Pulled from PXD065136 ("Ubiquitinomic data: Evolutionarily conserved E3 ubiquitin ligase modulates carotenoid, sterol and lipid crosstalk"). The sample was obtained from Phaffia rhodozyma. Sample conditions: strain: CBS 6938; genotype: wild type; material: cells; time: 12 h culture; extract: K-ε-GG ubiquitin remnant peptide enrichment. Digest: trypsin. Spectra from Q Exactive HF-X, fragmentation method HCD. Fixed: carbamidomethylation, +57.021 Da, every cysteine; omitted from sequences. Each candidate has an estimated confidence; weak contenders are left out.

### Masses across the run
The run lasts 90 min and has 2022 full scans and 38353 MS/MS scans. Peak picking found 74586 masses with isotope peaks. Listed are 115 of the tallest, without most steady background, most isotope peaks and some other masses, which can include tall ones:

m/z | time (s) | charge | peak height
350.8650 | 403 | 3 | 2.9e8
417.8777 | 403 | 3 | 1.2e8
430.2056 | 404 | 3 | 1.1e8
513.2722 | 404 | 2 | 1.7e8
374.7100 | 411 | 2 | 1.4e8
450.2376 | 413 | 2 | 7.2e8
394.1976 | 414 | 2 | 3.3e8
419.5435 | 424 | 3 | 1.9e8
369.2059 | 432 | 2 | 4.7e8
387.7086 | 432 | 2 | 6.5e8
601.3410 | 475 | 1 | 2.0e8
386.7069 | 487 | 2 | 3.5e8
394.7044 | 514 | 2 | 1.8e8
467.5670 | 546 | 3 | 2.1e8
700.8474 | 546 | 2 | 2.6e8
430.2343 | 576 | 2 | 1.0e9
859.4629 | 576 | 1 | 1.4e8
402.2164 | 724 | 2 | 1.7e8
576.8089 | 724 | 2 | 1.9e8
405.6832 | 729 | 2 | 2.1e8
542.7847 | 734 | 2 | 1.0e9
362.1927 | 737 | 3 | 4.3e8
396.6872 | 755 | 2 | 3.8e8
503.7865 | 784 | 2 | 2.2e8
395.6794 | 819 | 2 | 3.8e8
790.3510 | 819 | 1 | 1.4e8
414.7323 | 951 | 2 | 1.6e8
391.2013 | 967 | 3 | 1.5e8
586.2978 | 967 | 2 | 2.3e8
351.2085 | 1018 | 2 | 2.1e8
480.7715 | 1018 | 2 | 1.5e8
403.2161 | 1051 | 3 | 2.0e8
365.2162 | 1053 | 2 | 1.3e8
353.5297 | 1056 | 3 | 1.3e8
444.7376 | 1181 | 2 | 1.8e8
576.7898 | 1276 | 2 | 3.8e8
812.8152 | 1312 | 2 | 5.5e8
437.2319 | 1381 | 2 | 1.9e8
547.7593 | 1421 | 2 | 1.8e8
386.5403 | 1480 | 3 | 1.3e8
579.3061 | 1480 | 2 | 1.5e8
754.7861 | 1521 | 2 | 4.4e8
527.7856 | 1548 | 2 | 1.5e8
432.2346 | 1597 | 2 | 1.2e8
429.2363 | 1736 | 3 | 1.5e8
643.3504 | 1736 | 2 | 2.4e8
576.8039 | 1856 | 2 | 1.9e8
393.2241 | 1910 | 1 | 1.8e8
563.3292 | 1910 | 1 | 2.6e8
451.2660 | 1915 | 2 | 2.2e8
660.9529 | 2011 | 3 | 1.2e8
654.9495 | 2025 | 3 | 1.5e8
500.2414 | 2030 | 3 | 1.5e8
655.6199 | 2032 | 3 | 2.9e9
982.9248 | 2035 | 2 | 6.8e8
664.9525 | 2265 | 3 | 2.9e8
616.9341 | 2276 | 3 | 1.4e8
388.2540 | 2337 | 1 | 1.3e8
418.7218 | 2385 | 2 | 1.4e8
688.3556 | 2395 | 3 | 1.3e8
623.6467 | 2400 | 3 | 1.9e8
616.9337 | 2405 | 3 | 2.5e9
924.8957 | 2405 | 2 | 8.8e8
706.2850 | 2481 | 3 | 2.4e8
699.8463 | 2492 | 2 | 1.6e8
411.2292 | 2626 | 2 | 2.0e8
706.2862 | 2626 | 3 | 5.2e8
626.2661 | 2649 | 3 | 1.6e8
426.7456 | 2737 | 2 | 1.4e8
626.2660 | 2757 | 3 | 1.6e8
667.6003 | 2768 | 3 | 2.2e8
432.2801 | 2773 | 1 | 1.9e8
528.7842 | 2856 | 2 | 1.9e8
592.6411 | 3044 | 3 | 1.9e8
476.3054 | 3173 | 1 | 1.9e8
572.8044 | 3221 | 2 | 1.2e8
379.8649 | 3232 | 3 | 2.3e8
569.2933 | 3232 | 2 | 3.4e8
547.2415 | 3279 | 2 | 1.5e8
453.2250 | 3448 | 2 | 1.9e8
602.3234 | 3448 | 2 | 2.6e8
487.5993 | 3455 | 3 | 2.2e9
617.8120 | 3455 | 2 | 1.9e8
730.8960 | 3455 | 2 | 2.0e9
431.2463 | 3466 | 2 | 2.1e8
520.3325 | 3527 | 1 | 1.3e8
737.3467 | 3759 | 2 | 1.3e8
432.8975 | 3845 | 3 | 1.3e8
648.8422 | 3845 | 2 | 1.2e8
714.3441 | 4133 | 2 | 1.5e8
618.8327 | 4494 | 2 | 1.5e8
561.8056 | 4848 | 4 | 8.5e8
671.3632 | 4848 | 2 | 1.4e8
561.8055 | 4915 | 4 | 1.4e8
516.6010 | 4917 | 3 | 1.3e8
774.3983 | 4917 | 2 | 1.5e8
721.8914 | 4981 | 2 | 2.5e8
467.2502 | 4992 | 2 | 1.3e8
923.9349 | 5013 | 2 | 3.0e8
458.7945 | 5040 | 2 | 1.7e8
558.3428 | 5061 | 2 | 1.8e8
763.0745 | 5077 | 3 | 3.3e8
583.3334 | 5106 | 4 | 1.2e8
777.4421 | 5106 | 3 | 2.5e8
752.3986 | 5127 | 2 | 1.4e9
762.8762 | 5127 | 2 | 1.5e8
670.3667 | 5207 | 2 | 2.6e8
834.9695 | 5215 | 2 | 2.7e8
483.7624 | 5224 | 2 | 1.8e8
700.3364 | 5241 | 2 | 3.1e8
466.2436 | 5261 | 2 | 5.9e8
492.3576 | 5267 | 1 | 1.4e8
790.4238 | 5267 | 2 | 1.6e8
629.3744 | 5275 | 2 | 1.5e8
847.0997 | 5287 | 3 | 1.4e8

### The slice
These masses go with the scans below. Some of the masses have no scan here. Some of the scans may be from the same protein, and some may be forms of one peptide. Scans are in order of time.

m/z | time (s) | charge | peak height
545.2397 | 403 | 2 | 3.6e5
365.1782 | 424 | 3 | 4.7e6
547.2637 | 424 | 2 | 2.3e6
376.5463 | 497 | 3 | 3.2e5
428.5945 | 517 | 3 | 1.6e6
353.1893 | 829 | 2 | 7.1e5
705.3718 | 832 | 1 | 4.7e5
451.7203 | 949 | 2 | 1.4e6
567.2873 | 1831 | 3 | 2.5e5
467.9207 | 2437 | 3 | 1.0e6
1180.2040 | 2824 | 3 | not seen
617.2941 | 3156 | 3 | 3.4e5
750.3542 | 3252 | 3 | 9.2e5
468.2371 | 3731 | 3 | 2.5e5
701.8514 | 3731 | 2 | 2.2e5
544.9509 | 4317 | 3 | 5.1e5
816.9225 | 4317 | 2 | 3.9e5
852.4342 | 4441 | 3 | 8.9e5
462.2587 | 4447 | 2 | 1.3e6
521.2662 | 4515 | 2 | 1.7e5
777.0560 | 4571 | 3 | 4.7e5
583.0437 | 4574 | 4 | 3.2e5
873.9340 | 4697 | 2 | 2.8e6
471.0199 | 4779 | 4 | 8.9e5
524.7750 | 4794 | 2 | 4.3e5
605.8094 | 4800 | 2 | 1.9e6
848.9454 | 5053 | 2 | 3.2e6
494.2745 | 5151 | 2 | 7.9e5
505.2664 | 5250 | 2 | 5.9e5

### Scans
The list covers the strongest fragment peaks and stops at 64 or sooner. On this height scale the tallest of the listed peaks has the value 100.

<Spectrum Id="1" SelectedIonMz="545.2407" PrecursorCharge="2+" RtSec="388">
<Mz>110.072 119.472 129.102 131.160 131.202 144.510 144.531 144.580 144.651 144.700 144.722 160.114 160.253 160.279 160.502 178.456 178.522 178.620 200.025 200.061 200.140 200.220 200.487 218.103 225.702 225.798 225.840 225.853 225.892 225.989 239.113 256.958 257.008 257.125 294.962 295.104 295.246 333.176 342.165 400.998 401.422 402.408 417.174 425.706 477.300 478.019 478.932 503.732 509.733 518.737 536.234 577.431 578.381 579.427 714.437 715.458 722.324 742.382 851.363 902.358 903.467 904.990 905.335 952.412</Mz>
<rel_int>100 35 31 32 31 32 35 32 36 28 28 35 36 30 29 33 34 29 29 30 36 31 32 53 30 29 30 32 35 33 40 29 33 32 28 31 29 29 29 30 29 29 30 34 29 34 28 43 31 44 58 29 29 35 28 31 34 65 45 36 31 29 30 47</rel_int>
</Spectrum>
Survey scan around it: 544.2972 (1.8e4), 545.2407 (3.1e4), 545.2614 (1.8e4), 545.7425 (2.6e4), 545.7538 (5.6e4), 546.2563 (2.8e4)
Peak annotations: imm(H) (110.07), b2 (239.11), y8-H2O(2+) (417.17), precursor-H2O(2+) (536.23), y7 (722.32), y8 (851.36), y9 (952.41)
First choice: HTETGSACAR (confidence 0.90)
Protein: Uncharacterized protein CLU1/cluA/TIF31 involved in mitochondrial morphology/distribution, also found associated with eIF-3 (A0A0F7SHE6, Phaffia rhodozyma)

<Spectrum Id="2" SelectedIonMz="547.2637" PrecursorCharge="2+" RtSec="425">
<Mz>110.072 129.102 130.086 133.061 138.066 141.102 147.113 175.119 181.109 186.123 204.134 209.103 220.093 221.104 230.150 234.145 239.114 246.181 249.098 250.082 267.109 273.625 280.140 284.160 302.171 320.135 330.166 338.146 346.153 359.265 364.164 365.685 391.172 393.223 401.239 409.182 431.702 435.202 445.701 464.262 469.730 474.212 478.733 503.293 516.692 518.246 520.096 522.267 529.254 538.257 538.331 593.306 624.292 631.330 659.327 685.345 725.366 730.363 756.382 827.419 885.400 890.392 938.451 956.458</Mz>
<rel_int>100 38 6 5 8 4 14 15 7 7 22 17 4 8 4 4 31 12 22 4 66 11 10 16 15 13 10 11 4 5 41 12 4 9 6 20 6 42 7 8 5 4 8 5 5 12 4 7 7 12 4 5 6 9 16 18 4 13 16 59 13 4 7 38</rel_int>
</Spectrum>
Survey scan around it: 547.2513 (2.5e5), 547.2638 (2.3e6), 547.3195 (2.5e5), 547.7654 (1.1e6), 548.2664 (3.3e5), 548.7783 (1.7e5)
Peak annotations: imm(H) (110.07), y1-H2O (129.10), y1-NH3 (130.09), y1 (147.11), internal AH-CO (181.11), y2-H2O (186.12), y2 (204.13), internal AH (209.10), a2 (239.11), b2-H2O (249.10), b2 (267.11), b5(2+) (273.63), internal AAH (280.14), b3-H2O (320.14), b6(2+) (330.17), b3 (338.15), y3-H2O (346.15), y3 (364.16), b7(2+) (365.69), b4-H2O (391.17), internal AAHI (393.22), b4 (409.18), y4 (435.20), b8(2+) (445.70), y9-H2O(2+) (469.73), b9(2+) (474.21), y9(2+) (478.73), precursor-H2O(2+) (538.26), a6 (631.33), b6 (659.33), y6 (685.35), b7 (730.36), y7 (756.38), y8 (827.42), b8 (890.39), y9-H2O (938.45), y9 (956.46)
First choice: HEAAHIACGK (confidence 0.99)
Protein: Uncharacterized protein CLU1/cluA/TIF31 involved in mitochondrial morphology/distribution, also found associated with eIF-3 (A0A0F7SHE6, Phaffia rhodozyma)

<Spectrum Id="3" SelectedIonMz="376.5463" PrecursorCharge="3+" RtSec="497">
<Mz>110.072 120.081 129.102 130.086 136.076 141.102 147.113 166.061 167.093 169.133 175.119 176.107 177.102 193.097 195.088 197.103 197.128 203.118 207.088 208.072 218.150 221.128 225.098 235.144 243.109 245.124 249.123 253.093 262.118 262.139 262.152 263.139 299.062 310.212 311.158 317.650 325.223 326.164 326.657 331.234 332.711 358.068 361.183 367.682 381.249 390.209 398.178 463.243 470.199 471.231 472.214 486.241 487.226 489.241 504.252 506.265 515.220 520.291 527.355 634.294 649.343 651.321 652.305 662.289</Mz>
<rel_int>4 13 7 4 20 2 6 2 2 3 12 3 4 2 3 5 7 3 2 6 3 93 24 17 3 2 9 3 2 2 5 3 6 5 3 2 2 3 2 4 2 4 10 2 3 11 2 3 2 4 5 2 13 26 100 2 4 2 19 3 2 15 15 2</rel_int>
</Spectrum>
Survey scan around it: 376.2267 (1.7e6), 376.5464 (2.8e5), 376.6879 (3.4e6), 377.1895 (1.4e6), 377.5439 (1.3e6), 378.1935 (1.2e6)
Peak annotations: no ion series assigned
First choice: no peptide assigned

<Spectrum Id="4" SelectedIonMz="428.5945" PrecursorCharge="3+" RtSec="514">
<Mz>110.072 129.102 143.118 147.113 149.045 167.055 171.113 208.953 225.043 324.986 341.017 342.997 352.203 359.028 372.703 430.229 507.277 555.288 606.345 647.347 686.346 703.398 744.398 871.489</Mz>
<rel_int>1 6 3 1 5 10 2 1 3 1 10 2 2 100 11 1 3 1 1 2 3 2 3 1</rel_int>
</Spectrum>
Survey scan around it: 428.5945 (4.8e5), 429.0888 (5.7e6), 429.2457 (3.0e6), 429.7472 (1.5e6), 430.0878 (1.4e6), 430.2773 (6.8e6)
Peak annotations: y1-H2O (129.10), y1 (147.11), y7(2+) (352.20), y5 (507.28), y6 (606.35), y7 (703.40), y9 (871.49)
First choice: KGVKPAPVSTTAK (confidence 0.90)
Protein: Uncharacterized protein CLU1/cluA/TIF31 involved in mitochondrial morphology/distribution, also found associated with eIF-3 (A0A0F7SHE6, Phaffia rhodozyma)

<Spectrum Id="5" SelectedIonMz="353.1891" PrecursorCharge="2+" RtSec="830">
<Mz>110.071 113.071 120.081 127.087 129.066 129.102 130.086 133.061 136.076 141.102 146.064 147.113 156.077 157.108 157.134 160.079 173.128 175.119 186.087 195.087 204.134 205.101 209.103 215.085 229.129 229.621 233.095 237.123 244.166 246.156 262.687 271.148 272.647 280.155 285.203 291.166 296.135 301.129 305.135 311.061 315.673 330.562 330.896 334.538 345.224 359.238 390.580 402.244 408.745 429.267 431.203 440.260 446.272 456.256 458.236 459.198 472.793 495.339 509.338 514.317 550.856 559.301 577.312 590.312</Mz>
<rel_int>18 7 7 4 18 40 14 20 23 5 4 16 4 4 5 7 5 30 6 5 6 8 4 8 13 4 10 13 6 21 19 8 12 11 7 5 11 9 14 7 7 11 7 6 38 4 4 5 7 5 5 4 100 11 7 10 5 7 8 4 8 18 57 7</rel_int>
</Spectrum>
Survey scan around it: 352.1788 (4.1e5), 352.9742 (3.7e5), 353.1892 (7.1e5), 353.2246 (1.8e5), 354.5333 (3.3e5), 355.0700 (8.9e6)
Peak annotations: b2 (129.07), y1-H2O (157.11), y1 (175.12), internal MT-CO (205.10), internal MT-H2O (215.09), y2-NH3 (229.13), internal MT (233.10), y2 (246.16), y5-H2O(2+) (280.16), y6-H2O(2+) (315.67), y3 (345.22), y4 (446.27), y5-H2O (559.30), y5 (577.31)
First choice: GAMTVAR (confidence 0.85)
Protein: Uncharacterized protein CLU1/cluA/TIF31 involved in mitochondrial morphology/distribution, also found associated with eIF-3 (A0A0F7SHE6, Phaffia rhodozyma)

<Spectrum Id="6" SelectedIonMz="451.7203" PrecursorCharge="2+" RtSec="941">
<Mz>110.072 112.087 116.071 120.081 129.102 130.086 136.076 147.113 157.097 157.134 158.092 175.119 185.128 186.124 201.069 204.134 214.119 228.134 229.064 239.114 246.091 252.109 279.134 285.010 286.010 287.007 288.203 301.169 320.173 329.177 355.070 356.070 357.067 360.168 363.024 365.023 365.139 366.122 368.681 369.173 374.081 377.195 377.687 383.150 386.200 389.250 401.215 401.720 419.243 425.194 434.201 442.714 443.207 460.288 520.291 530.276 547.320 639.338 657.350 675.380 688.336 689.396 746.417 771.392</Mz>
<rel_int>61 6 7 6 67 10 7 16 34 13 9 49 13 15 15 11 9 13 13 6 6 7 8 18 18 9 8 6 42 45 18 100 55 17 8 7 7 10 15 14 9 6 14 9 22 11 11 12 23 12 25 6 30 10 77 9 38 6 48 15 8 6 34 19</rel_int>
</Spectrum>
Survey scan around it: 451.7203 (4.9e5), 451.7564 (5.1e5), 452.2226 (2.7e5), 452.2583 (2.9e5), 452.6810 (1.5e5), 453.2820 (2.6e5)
Peak annotations: imm(H) (110.07), imm(R-NH3) (112.09), y1-NH3 (158.09), y1 (175.12), b2-NH3 (229.06), internal HT (239.11), b2 (246.09), internal NH (252.11), y2 (288.20), y5-H2O(2+) (320.17), y5(2+) (329.18), b3-H2O (365.14), b3-NH3 (366.12), y6-H2O(2+) (377.20), y6-NH3(2+) (377.69), b3 (383.15), y6(2+) (386.20), y3 (419.24), precursor-H2O(2+) (442.71), precursor-NH3(2+) (443.21), y4 (520.29), y5-H2O (639.34), y5 (657.35), y6 (771.39)
First choice: MNHTMLR (confidence 0.99)
Protein: Lactoylglutathione lyase (A0A0F7SH76, Phaffia rhodozyma)

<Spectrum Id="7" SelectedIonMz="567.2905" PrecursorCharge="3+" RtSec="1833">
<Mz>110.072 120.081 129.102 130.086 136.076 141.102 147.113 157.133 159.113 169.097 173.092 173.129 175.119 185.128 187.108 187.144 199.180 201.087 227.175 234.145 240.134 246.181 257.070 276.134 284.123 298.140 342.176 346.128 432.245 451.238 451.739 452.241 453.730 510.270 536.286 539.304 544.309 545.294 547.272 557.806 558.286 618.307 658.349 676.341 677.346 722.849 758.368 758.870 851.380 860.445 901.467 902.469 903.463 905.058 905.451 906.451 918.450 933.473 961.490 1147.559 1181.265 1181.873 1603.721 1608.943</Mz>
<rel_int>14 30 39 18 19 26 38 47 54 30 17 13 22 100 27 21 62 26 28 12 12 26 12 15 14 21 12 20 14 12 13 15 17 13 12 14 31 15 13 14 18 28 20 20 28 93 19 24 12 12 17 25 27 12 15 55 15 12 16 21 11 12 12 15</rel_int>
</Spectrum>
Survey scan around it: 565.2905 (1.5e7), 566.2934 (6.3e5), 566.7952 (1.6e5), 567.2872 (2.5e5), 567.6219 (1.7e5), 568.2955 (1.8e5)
Peak annotations: y1-H2O (129.10), y1-NH3 (130.09), y1 (147.11), a2 (157.13), b2 (185.13), internal AAP (240.13), y2 (246.18), internal PAE (298.14), y4 (432.25), y5 (547.27), y6 (618.31), y13(2+) (722.85), y14(2+) (758.37), y14(2+) M+1 (758.87), y7 (860.45), y8 (961.49), y10 (1147.56)
First choice: IAAPAEGETK(+114.04)ADGEVK (confidence 0.99)
Protein: Uncharacterized protein CLU1/cluA/TIF31 involved in mitochondrial morphology/distribution, also found associated with eIF-3 (A0A0F7SHE6, Phaffia rhodozyma)

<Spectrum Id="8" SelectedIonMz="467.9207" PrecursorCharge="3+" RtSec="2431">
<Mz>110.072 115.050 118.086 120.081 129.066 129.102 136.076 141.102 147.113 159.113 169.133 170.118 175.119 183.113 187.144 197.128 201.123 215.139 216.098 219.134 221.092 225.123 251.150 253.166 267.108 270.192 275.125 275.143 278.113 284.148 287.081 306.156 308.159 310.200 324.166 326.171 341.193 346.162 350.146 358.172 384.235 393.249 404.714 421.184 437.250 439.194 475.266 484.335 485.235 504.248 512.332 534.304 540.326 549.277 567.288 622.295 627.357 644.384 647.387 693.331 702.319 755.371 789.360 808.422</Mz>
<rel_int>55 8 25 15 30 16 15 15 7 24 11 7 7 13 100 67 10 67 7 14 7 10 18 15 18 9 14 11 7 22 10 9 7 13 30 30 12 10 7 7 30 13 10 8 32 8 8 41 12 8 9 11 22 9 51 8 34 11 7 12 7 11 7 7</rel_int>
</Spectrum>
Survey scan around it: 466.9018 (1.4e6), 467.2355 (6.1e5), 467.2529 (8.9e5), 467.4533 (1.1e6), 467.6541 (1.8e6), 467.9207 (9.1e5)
Peak annotations: imm(H) (110.07), y1-H2O (129.10), y1 (147.11), a2 (159.11), y5-H2O(2+) (275.14), y5(2+) (284.15), b3-H2O (306.16), b3 (324.17), y3 (341.19), internal PEGH (421.18), b4 (437.25), b5 (534.30), y5-H2O (549.28), y5 (567.29), b6 (647.39), y7 (755.37)
First choice: SVHLPISTPEGHK (confidence 0.99)
Protein: Uncharacterized protein CLU1/cluA/TIF31 involved in mitochondrial morphology/distribution, also found associated with eIF-3 (A0A0F7SHE6, Phaffia rhodozyma)

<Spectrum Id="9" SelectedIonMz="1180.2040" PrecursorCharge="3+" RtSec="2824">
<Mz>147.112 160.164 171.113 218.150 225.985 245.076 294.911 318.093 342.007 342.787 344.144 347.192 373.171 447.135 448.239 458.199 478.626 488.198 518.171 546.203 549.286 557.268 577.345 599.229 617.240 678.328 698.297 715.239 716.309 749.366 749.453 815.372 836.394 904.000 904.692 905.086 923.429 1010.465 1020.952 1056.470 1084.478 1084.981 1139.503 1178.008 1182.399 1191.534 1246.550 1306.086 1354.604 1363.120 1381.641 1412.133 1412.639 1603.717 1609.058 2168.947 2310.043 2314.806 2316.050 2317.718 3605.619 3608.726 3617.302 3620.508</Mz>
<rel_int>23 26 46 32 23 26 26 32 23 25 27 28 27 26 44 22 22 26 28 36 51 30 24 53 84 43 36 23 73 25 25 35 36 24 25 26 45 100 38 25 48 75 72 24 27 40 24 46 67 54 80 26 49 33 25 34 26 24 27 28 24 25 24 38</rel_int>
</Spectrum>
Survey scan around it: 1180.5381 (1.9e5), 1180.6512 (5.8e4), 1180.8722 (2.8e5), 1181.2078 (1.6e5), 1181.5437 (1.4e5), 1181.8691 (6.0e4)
Peak annotations: y1 (147.11), b2 (171.11), y2 (218.15), internal DE (245.08), internal SDD (318.09), internal DEV (344.14), y3 (347.19), b4 (373.17), internal SDDE (447.14), y4 (448.24), internal NTQN (458.20), b5 (488.20), y5 (549.29), b6-H2O (599.23), b6 (617.24), y6 (678.33), b7-H2O (698.30), b7 (716.31), y7 (749.37), b8 (815.37), y8 (836.39), y9 (923.43), y10 (1010.47), y20(2+) (1084.48), y20(2+) M+1 (1084.98), y11 (1139.50), b22-H2O(2+) (1191.53), y23-NH3(2+) (1246.55), b13-NH3 (1354.60), y12 (1381.64), y26(2+) (1412.13), y26(2+) M+1 (1412.64)
First choice: VASDDEVVNTQNVGASDQDNVK(+114.04)ESSSAETTEAK (confidence 0.99)
Protein: Uncharacterized protein CLU1/cluA/TIF31 involved in mitochondrial morphology/distribution, also found associated with eIF-3 (A0A0F7SHE6, Phaffia rhodozyma)

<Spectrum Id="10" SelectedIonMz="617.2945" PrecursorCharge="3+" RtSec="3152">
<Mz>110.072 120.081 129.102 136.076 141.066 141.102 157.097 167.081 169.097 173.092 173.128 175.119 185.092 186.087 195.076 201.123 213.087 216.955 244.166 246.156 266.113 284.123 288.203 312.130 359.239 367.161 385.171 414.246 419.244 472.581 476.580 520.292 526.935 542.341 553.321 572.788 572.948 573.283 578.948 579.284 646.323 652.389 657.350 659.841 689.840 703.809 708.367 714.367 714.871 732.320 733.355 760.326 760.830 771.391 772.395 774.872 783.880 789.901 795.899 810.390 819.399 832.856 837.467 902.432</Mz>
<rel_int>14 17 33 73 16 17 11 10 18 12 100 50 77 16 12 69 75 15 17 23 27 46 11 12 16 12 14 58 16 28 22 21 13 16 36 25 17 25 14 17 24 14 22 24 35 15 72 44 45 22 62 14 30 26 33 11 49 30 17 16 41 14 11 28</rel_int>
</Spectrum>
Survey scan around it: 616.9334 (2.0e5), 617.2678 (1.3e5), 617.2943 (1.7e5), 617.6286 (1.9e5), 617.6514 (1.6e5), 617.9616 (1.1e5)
Compared with scan 6, this peptide measures about 947.44 Da heavier. The peaks in common include that scan's y1, y2, y3, y4, y5 and y6.
Peak annotations: imm(H) (110.07), imm(F) (120.08), internal PA-CO (141.10), internal PA (169.10), internal AT (173.09), y1 (175.12), a2 (185.09), b2-H2O (195.08), b2 (213.09), b3-H2O (266.11), b3 (284.12), y2 (288.20), b4-H2O (367.16), b4 (385.17), y3 (419.24), y4 (520.29), y8(2+) (572.79), y14(3+) (578.95), y14(3+) M+1 (579.28), y9(2+) (646.32), y5 (657.35), y10(2+) (689.84), y11(2+) (733.36), y6 (771.39), y12-H2O(2+) (774.87), y12(2+) (783.88), y13-H2O(2+) (810.39), y13(2+) (819.40), y7 (902.43)
First choice: DPATSSFK(+114.04)MNHTMLR (confidence 0.99)
Protein: Lactoylglutathione lyase (A0A0F7SH76, Phaffia rhodozyma)

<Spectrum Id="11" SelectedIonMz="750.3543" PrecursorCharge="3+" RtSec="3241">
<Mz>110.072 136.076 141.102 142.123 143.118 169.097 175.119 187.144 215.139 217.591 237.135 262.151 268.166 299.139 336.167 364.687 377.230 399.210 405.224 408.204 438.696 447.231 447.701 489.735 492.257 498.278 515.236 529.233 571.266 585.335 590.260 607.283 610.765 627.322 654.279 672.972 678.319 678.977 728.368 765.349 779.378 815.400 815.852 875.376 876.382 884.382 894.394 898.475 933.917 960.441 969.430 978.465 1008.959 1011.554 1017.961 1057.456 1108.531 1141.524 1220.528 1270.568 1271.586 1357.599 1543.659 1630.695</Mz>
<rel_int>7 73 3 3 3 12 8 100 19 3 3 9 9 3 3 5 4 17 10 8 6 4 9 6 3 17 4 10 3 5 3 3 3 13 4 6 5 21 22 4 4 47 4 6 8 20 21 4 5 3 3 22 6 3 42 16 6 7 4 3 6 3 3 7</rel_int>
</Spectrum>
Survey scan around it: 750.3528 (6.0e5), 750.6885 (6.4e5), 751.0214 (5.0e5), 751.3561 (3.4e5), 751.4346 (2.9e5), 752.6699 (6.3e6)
Peak annotations: imm(H) (110.07), imm(Y) (136.08), internal PA-CO (141.10), internal PA (169.10), y1 (175.12), a2 (187.14), b2 (215.14), internal VH (237.14), y2 (262.15), internal PAV (268.17), y6(2+) (364.69), y3 (399.21), internal PAVH (405.22), y7(2+) (408.20), y8(2+) (489.74), internal PAVHS (492.26), y4 (498.28), y9(2+) (571.27), internal PAVHSD (607.28), y5 (627.32), y18(3+) (678.98), y6 (728.37), y7 (815.40), y14(2+) (815.85), y15-H2O(2+) (875.38), y15(2+) (884.38), y16(2+) (933.92), y17(2+) (969.43), y8 (978.47), y18-H2O(2+) (1008.96), y18(2+) (1017.96), b11 (1108.53), y9 (1141.52), y10 (1270.57), b12 (1271.59), y11 (1357.60), y13 (1543.66), y14 (1630.70)
First choice: TIPAVHSDASEYYSTEVHSR (confidence 0.99)
Protein: Trehalase (A0A0F7SGX0, Phaffia rhodozyma)

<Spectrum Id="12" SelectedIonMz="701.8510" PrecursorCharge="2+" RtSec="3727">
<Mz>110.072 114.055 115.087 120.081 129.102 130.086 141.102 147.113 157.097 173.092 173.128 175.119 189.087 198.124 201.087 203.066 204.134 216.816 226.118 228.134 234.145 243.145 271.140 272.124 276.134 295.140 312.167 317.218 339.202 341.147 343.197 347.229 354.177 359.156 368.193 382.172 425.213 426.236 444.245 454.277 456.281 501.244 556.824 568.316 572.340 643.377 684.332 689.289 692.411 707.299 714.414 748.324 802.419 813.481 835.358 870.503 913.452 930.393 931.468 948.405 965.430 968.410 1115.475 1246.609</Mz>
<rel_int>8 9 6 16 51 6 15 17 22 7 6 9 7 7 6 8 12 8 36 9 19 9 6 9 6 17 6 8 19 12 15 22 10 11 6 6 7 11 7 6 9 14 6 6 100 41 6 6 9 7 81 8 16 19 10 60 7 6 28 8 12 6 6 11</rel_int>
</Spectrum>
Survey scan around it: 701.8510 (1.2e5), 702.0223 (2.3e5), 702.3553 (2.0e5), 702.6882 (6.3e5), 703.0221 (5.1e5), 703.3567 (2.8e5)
Peak annotations: imm(H) (110.07), imm(F) (120.08), a2 (129.10), y1-NH3 (130.09), y1 (147.11), b2 (157.10), y2 (204.13), b3 (272.12), y3 (317.22), b4-H2O (341.15), b4 (359.16), y4 (454.28), y5 (568.32), y7 (802.42), y8-H2O (913.45), y8 (931.47), y11 (1246.61)
First choice: GVDSIESFNHLGK (confidence 0.99)
Protein: Uncharacterized protein CLU1/cluA/TIF31 involved in mitochondrial morphology/distribution, also found associated with eIF-3 (A0A0F7SHE6, Phaffia rhodozyma)

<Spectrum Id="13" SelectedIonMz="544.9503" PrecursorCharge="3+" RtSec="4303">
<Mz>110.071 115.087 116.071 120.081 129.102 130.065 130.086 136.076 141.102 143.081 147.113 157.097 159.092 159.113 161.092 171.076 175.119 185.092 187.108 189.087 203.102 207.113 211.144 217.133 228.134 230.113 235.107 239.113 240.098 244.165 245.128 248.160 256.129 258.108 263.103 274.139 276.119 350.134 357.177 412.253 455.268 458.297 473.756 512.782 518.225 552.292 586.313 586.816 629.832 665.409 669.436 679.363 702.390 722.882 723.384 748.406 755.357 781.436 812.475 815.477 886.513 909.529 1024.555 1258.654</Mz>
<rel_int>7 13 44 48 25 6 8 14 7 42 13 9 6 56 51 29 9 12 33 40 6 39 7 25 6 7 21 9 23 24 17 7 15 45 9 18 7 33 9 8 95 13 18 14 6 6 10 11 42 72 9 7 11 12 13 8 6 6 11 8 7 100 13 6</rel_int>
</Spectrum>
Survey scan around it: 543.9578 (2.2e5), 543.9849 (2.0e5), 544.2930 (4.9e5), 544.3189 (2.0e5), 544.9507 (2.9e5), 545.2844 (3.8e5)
Peak annotations: imm(F) (120.08), y1-H2O (129.10), y1-NH3 (130.09), y1 (147.11), internal SV-CO (159.11), a2 (161.09), b2-H2O (171.08), internal SV (187.11), b2 (189.09), internal SF-CO (207.11), internal PF-CO (217.13), internal SF (235.11), y2 (244.17), internal PF (245.13), internal SVS-H2O (256.13), b3-H2O (258.11), internal FD (263.10), internal SVS (274.14), b3 (276.12), internal SFD (350.13), b4-H2O (357.18), y4 (412.25), y8(2+) (455.27), y9(2+) (512.78), y10(2+) (586.31), y10(2+) M+1 (586.82), y11(2+) (629.83), y6 (665.41), y12(2+) (679.36), y13(2+) (722.88), y13(2+) M+1 (723.38), y7 (812.48), y8 (909.53), y9 (1024.56), y11 (1258.65)
First choice: STSVSFDPFPRPAPK (confidence 0.99)
Protein: Uncharacterized protein CLU1/cluA/TIF31 involved in mitochondrial morphology/distribution, also found associated with eIF-3 (A0A0F7SHE6, Phaffia rhodozyma)

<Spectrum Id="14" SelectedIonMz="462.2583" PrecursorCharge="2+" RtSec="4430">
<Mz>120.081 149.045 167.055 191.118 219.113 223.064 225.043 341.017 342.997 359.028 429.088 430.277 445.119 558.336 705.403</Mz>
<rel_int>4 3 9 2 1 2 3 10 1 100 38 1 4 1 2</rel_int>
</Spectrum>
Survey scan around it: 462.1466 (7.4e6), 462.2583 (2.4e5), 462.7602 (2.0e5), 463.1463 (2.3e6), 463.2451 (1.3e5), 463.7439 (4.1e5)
Peak annotations: imm(F) (120.08), a2 (191.12), b2 (219.11), y4 (430.28), y5 (558.34), y6 (705.40)
First choice: FAFQLAAR (confidence 0.90)
Protein: Uncharacterized protein CLU1/cluA/TIF31 involved in mitochondrial morphology/distribution, also found associated with eIF-3 (A0A0F7SHE6, Phaffia rhodozyma)

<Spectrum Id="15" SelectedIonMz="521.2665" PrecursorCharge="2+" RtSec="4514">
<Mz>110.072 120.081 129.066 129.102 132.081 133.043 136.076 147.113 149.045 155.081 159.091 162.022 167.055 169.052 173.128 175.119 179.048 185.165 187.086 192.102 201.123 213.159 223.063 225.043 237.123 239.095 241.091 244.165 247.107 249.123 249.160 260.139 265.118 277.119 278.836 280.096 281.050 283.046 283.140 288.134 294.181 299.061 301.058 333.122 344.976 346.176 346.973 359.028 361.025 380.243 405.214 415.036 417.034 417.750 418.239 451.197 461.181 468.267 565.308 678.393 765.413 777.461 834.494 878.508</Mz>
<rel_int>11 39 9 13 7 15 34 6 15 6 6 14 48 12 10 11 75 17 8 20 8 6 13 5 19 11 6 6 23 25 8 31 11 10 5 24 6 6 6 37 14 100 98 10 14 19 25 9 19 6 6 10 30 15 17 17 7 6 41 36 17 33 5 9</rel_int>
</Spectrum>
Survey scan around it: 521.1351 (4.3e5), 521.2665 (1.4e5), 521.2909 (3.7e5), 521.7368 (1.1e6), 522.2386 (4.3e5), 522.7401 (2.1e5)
Peak annotations: imm(F) (120.08), y1-H2O (129.10), y1 (147.11), a2 (249.12), b2 (277.12), y2 (294.18), y7 (765.41)
First choice: FESLGVDFK (confidence 0.99)
Protein: Lactoylglutathione lyase (A0A0F7SH76, Phaffia rhodozyma)

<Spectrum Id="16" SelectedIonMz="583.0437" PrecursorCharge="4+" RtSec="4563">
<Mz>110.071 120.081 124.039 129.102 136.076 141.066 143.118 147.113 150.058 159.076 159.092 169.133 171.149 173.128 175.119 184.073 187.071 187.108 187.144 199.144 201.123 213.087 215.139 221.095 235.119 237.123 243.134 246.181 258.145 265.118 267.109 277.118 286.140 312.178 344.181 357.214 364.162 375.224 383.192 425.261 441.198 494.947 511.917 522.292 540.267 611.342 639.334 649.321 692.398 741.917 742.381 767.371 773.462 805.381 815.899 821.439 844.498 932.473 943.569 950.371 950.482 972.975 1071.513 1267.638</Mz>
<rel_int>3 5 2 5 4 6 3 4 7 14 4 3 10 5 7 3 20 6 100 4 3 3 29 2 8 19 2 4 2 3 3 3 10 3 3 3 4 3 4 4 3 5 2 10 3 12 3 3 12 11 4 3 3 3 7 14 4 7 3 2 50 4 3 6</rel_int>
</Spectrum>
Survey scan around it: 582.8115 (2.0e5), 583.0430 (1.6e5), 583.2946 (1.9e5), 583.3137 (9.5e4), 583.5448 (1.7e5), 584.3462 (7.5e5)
Peak annotations: imm(H) (110.07), a2 (159.08), imm(W) (159.09), y1 (175.12), b2 (187.07), a3 (258.15), b3 (286.14), y2 (312.18), internal PHE (364.16), y3 (425.26), y12(3+) (511.92), y4 (611.34), y5 (742.38), y12(2+) (767.37), y13(2+) (815.90), y16(2+) (972.98), y8 (1071.51), y10 (1267.64)
First choice: GEVVSLNPHEPVSNQMWLHR (confidence 0.99)
Protein: Uncharacterized protein CLU1/cluA/TIF31 involved in mitochondrial morphology/distribution, also found associated with eIF-3 (A0A0F7SHE6, Phaffia rhodozyma)

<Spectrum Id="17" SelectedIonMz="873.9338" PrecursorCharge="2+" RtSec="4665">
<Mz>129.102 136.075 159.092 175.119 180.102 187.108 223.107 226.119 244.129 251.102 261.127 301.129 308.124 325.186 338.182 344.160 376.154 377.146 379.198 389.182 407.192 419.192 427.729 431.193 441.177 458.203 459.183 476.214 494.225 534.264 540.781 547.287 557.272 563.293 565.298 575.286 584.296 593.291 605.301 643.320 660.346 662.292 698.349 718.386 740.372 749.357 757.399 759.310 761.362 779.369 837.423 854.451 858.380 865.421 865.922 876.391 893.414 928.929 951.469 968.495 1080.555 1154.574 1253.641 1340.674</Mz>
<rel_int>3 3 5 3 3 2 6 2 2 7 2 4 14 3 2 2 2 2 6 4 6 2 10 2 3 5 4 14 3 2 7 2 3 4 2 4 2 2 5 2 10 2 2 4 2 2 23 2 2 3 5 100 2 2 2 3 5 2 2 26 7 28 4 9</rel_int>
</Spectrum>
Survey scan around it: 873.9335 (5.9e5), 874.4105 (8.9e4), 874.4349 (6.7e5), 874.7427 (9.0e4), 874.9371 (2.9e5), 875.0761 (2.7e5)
Peak annotations: imm(Y) (136.08), imm(W) (159.09), y1 (175.12), internal VS (187.11), a2 (223.11), internal PQ (226.12), internal GVS (244.13), b2 (251.10), internal WN (301.13), b3 (308.12), y2 (338.18), a4 (379.20), b4-H2O (389.18), b4 (407.19), y7(2+) (427.73), b5-H2O (476.21), b5 (494.23), y4 (563.29), a6 (565.30), b6-H2O (575.29), b6 (593.29), y5-NH3 (643.32), y5 (660.35), y6-NH3 (740.37), y6 (757.40), b7-H2O (761.36), b7 (779.37), y7-NH3 (837.42), y7 (854.45), precursor-NH3(2+) (865.42), precursor-NH3(2+) M+1 (865.92), b8-NH3 (876.39), b8 (893.41), y8-NH3 (951.47), y8 (968.50), y9 (1154.57), y10 (1253.64), y11 (1340.67)
First choice: SYGVSVWNPPPPQYR (confidence 0.99)
Protein: Uncharacterized protein CLU1/cluA/TIF31 involved in mitochondrial morphology/distribution, also found associated with eIF-3 (A0A0F7SHE6, Phaffia rhodozyma)

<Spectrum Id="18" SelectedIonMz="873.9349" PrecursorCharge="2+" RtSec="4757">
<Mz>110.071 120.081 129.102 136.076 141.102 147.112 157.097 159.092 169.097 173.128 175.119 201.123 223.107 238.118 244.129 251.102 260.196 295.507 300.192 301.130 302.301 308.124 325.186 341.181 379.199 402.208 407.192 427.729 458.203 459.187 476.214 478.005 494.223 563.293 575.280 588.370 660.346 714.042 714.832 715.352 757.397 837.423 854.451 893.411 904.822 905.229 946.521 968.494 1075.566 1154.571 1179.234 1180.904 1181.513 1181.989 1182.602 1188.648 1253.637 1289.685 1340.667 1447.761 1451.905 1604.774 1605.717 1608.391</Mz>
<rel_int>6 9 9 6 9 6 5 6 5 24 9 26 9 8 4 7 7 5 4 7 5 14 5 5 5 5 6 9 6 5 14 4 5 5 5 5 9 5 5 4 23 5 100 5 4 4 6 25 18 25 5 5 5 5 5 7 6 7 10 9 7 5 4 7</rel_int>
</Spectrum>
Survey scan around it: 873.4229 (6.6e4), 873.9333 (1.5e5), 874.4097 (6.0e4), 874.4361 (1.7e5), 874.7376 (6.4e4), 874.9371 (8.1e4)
The same precursor as scan 17, but 2 min later. The peaks in common include that scan's y5, y6, y7, y7(2+), y8, y9, y10 and y11.
Peak annotations: internal GV-CO (129.10), imm(Y) (136.08), internal GV (157.10), imm(W) (159.09), y1 (175.12), a2 (223.11), internal GVS (244.13), b2 (251.10), internal WN (301.13), b3 (308.12), a4 (379.20), b4 (407.19), y7(2+) (427.73), b5-H2O (476.21), b5 (494.22), y4 (563.29), b6-H2O (575.28), y5 (660.35), y6 (757.40), y7-NH3 (837.42), y7 (854.45), b8 (893.41), y8 (968.49), y9 (1154.57), y10 (1253.64), y11 (1340.67)
First choice: SYGVSVWNPPPPQYR (confidence 0.99)
Protein: Uncharacterized protein CLU1/cluA/TIF31 involved in mitochondrial morphology/distribution, also found associated with eIF-3 (A0A0F7SHE6, Phaffia rhodozyma)

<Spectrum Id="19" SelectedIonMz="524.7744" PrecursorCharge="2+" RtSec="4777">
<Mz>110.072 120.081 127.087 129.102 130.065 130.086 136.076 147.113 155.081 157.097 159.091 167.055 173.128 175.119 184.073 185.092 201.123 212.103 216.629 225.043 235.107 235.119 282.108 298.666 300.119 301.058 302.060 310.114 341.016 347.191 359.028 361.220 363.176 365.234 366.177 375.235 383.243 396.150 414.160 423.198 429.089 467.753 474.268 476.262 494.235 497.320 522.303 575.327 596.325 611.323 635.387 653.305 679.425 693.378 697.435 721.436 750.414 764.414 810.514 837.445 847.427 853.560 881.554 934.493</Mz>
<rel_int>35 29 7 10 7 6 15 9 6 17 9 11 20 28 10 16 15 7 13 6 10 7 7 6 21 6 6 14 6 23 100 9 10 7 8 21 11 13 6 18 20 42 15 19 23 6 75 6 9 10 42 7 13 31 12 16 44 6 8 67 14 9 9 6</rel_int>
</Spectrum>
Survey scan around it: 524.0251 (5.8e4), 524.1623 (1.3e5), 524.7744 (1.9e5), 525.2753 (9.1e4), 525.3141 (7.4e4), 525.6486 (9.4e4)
Peak annotations: imm(F) (120.08), y1 (175.12), b3 (212.10), internal PSD-H2O (282.11), internal PSD (300.12), y3 (375.24), b5-H2O (396.15), b5 (414.16), y8(2+) (467.75), y4 (522.30), y5 (635.39), y6 (750.41), y7 (837.45), y8 (934.49)
First choice: GGPSDIFSLR (confidence 0.99)
Protein: Uncharacterized protein CLU1/cluA/TIF31 involved in mitochondrial morphology/distribution, also found associated with eIF-3 (A0A0F7SHE6, Phaffia rhodozyma)

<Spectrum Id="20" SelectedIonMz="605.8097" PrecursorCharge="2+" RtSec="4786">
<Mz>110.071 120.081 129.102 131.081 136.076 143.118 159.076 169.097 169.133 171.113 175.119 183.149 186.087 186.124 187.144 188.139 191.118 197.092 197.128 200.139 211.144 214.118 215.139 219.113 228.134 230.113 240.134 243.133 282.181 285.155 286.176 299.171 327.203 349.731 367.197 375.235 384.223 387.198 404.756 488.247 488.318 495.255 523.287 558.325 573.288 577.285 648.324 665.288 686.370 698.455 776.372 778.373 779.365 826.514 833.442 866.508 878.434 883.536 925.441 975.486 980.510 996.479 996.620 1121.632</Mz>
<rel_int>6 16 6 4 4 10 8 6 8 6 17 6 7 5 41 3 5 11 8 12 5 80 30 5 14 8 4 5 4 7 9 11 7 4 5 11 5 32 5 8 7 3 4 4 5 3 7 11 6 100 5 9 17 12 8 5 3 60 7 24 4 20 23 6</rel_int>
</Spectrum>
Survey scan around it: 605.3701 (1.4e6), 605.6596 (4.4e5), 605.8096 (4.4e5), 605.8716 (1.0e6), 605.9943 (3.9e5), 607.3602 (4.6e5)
Peak annotations: imm(F) (120.08), imm(Y) (136.08), y1 (175.12), a2 (187.14), b2-H2O (197.13), b2 (215.14), b3 (286.18), y3 (387.20), y5 (665.29), y6 (778.37), y7 (925.44), y8 (996.48)
First choice: TIAFIYDPDR (confidence 0.99)
Protein: Lactoylglutathione lyase (A0A0F7SH76, Phaffia rhodozyma)
Probably co-isolated: VNIGQPIISIR, 2+, precursor 605.37. Ions: b2 (214.12), b3 (327.20), y3 (375.24), b4 (384.22), y4 (488.32), y6 (698.46), y7 (826.51), y8 (883.54), y9 (996.62)

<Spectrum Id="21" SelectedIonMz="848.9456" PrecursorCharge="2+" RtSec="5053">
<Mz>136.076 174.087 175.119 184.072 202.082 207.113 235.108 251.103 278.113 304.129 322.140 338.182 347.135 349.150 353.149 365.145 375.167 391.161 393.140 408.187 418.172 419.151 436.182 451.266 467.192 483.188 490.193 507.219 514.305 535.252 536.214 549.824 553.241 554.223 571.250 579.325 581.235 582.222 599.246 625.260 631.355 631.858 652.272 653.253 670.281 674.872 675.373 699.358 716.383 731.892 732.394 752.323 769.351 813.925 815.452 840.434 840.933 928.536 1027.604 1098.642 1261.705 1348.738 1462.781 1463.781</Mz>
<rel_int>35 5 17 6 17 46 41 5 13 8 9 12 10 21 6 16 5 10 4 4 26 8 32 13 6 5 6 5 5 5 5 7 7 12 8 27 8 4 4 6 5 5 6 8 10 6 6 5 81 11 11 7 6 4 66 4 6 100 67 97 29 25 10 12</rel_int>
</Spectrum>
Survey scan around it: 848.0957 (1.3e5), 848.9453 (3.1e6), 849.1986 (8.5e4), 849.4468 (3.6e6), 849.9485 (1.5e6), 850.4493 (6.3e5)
Peak annotations: imm(Y) (136.08), internal NS-CO (174.09), y1 (175.12), internal NS-H2O (184.07), internal NS (202.08), a2 (207.11), b2 (235.11), internal SY (251.10), internal YN (278.11), internal SYA-H2O (304.13), internal SYA (322.14), y2 (338.18), internal YNS-H2O (347.14), b3 (349.15), internal YNS (365.15), a4 (408.19), b4-H2O (418.17), b4-NH3 (419.15), b4 (436.18), y3 (451.27), y8(2+) (514.31), y9(2+) (549.82), a5 (571.25), y4 (579.33), b5-H2O (581.24), b5-NH3 (582.22), b5 (599.25), y10(2+) (631.36), y10(2+) M+1 (631.86), b6-H2O (652.27), b6-NH3 (653.25), b6 (670.28), y11(2+) (674.87), y11(2+) M+1 (675.37), y5-NH3 (699.36), y5 (716.38), y12(2+) (731.89), y12(2+) M+1 (732.39), b7-NH3 (752.32), b7 (769.35), y6 (815.45), precursor-NH3(2+) (840.43), precursor-NH3(2+) M+1 (840.93), y7 (928.54), y8 (1027.60), y9 (1098.64), y10 (1261.71), y11 (1348.74), y12 (1462.78), y12 M+1 (1463.78)
First choice: AYNSYAVLVHQLYR (confidence 0.99)
Protein: Uncharacterized protein CLU1/cluA/TIF31 involved in mitochondrial morphology/distribution, also found associated with eIF-3 (A0A0F7SHE6, Phaffia rhodozyma)

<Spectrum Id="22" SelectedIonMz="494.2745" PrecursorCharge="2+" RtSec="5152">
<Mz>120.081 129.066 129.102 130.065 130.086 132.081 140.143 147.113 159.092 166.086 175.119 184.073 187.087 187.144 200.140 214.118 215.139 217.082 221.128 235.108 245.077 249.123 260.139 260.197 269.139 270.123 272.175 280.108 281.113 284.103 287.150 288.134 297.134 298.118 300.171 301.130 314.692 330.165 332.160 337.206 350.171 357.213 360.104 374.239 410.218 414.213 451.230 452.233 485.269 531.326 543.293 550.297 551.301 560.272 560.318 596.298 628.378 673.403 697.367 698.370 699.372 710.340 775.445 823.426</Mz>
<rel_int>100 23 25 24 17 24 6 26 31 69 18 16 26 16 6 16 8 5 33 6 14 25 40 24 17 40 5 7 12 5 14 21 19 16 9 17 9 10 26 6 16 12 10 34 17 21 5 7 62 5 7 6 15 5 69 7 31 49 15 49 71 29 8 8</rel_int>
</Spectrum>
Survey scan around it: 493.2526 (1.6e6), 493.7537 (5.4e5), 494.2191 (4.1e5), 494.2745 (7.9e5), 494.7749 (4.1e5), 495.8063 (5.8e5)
Peak annotations: y1-H2O (129.10), y1-NH3 (130.09), y1 (147.11), imm(W) (159.09), y2 (260.20), a2 (287.15), b2-H2O (297.13), b2-NH3 (298.12), y5(2+) (337.21), y3-NH3 (357.21), y3 (374.24), b3-H2O (410.22), internal LWN (414.21), precursor-H2O(2+) (485.27), y4-NH3 (543.29), y4 (560.32), b4-H2O (596.30), y5 (673.40), b5-H2O (710.34), b6-H2O (823.43)
First choice: QWLWNLK (confidence 0.99)
Protein: Signal recognition particle receptor subunit beta (A0A0F7SSQ1, Phaffia rhodozyma)

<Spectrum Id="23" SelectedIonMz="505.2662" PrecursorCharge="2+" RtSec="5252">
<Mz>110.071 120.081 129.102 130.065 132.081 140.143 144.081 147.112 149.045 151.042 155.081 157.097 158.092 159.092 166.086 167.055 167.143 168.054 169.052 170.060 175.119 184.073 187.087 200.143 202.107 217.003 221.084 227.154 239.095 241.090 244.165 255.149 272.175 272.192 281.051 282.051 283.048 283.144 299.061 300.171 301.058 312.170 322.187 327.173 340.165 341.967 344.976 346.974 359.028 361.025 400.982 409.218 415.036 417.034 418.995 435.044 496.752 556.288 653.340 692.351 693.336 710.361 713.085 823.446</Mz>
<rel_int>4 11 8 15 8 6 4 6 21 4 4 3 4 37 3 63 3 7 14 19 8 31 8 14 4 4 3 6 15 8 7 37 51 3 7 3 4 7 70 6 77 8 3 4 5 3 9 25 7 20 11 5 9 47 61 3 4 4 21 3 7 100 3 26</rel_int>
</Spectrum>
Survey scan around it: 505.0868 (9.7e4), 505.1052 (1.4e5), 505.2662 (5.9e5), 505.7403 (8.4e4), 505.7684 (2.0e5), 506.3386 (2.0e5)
Peak annotations: imm(F) (120.08), y1-NH3 (158.09), imm(W) (159.09), y1 (175.12), a2 (272.18), b2 (300.17), y2 (322.19), y5(2+) (327.17), y3 (409.22), precursor-NH3(2+) (496.75), y4 (556.29), y5 (653.34), y6-H2O (692.35), y6-NH3 (693.34), y6 (710.36), y7 (823.45)
First choice: WLGPFSFR (confidence 0.99)
Protein: Uncharacterized protein CLU1/cluA/TIF31 involved in mitochondrial morphology/distribution, also found associated with eIF-3 (A0A0F7SHE6, Phaffia rhodozyma)

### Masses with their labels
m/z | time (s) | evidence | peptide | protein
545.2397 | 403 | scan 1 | HTETGSACAR | Uncharacterized protein CLU1/cluA/TIF31 involved in mitochondrial morphology/distribution, also found associated with eIF-3 (A0A0F7SHE6)
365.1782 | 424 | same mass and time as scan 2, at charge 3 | HEAAHIACGK | Uncharacterized protein CLU1/cluA/TIF31 involved in mitochondrial morphology/distribution, also found associated with eIF-3 (A0A0F7SHE6)
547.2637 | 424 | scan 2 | HEAAHIACGK | Uncharacterized protein CLU1/cluA/TIF31 involved in mitochondrial morphology/distribution, also found associated with eIF-3 (A0A0F7SHE6)
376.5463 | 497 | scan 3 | not assigned | -
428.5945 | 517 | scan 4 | KGVKPAPVSTTAK | Uncharacterized protein CLU1/cluA/TIF31 involved in mitochondrial morphology/distribution, also found associated with eIF-3 (A0A0F7SHE6)
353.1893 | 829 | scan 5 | GAMTVAR | Uncharacterized protein CLU1/cluA/TIF31 involved in mitochondrial morphology/distribution, also found associated with eIF-3 (A0A0F7SHE6)
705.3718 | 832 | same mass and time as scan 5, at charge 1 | GAMTVAR | Uncharacterized protein CLU1/cluA/TIF31 involved in mitochondrial morphology/distribution, also found associated with eIF-3 (A0A0F7SHE6)
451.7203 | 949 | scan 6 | MNHTMLR | Lactoylglutathione lyase (A0A0F7SH76)
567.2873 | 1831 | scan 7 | IAAPAEGETK(+114.04)ADGEVK | Uncharacterized protein CLU1/cluA/TIF31 involved in mitochondrial morphology/distribution, also found associated with eIF-3 (A0A0F7SHE6)
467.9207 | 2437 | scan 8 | SVHLPISTPEGHK | Uncharacterized protein CLU1/cluA/TIF31 involved in mitochondrial morphology/distribution, also found associated with eIF-3 (A0A0F7SHE6)
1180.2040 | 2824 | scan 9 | VASDDEVVNTQNVGASDQDNVK(+114.04)ESSSAETTEAK | Uncharacterized protein CLU1/cluA/TIF31 involved in mitochondrial morphology/distribution, also found associated with eIF-3 (A0A0F7SHE6)
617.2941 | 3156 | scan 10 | DPATSSFK(+114.04)MNHTMLR | Lactoylglutathione lyase (A0A0F7SH76)
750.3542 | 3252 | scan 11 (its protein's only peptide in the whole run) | TIPAVHSDASEYYSTEVHSR | Trehalase (A0A0F7SGX0) (rests on one peptide)
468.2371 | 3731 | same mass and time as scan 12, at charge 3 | GVDSIESFNHLGK | Uncharacterized protein CLU1/cluA/TIF31 involved in mitochondrial morphology/distribution, also found associated with eIF-3 (A0A0F7SHE6)
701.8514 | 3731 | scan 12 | GVDSIESFNHLGK | Uncharacterized protein CLU1/cluA/TIF31 involved in mitochondrial morphology/distribution, also found associated with eIF-3 (A0A0F7SHE6)
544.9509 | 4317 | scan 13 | STSVSFDPFPRPAPK | Uncharacterized protein CLU1/cluA/TIF31 involved in mitochondrial morphology/distribution, also found associated with eIF-3 (A0A0F7SHE6)
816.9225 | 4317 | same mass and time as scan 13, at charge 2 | STSVSFDPFPRPAPK | Uncharacterized protein CLU1/cluA/TIF31 involved in mitochondrial morphology/distribution, also found associated with eIF-3 (A0A0F7SHE6)
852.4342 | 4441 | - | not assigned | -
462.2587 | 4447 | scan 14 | FAFQLAAR | Uncharacterized protein CLU1/cluA/TIF31 involved in mitochondrial morphology/distribution, also found associated with eIF-3 (A0A0F7SHE6)
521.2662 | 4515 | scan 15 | FESLGVDFK | Lactoylglutathione lyase (A0A0F7SH76)
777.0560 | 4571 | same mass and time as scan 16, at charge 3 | GEVVSLNPHEPVSNQMWLHR | Uncharacterized protein CLU1/cluA/TIF31 involved in mitochondrial morphology/distribution, also found associated with eIF-3 (A0A0F7SHE6)
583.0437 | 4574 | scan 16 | GEVVSLNPHEPVSNQMWLHR | Uncharacterized protein CLU1/cluA/TIF31 involved in mitochondrial morphology/distribution, also found associated with eIF-3 (A0A0F7SHE6)
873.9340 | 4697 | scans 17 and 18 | SYGVSVWNPPPPQYR | Uncharacterized protein CLU1/cluA/TIF31 involved in mitochondrial morphology/distribution, also found associated with eIF-3 (A0A0F7SHE6)
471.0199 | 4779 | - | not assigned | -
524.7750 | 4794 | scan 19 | GGPSDIFSLR | Uncharacterized protein CLU1/cluA/TIF31 involved in mitochondrial morphology/distribution, also found associated with eIF-3 (A0A0F7SHE6)
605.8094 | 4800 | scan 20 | TIAFIYDPDR | Lactoylglutathione lyase (A0A0F7SH76)
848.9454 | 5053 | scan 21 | AYNSYAVLVHQLYR | Uncharacterized protein CLU1/cluA/TIF31 involved in mitochondrial morphology/distribution, also found associated with eIF-3 (A0A0F7SHE6)
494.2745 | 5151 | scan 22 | QWLWNLK | Signal recognition particle receptor subunit beta (A0A0F7SSQ1)
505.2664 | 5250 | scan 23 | WLGPFSFR | Uncharacterized protein CLU1/cluA/TIF31 involved in mitochondrial morphology/distribution, also found associated with eIF-3 (A0A0F7SHE6)

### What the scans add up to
- Scans 1, 2, 4, 5, 7, 8, 9, 12, 13, 14, 16, 17, 18, 19, 21 and 23: 15 peptides of Uncharacterized protein CLU1/cluA/TIF31 involved in mitochondrial morphology/distribution, also found associated with eIF-3 (A0A0F7SHE6, Phaffia rhodozyma). These scans cover residues 9-41, 68-80, 112-119, 248-260, 306-320, 352-366, 496-522, 529-551, 811-826, 868-877, 1104-1111, 1161-1170 and 1213-1226 of its 1523 residues.
- Scans 6, 10, 15 and 20: 4 peptides of Lactoylglutathione lyase (A0A0F7SH76, Phaffia rhodozyma). These scans cover residues 6-20, 122-130 and 140-149 of its 162 residues.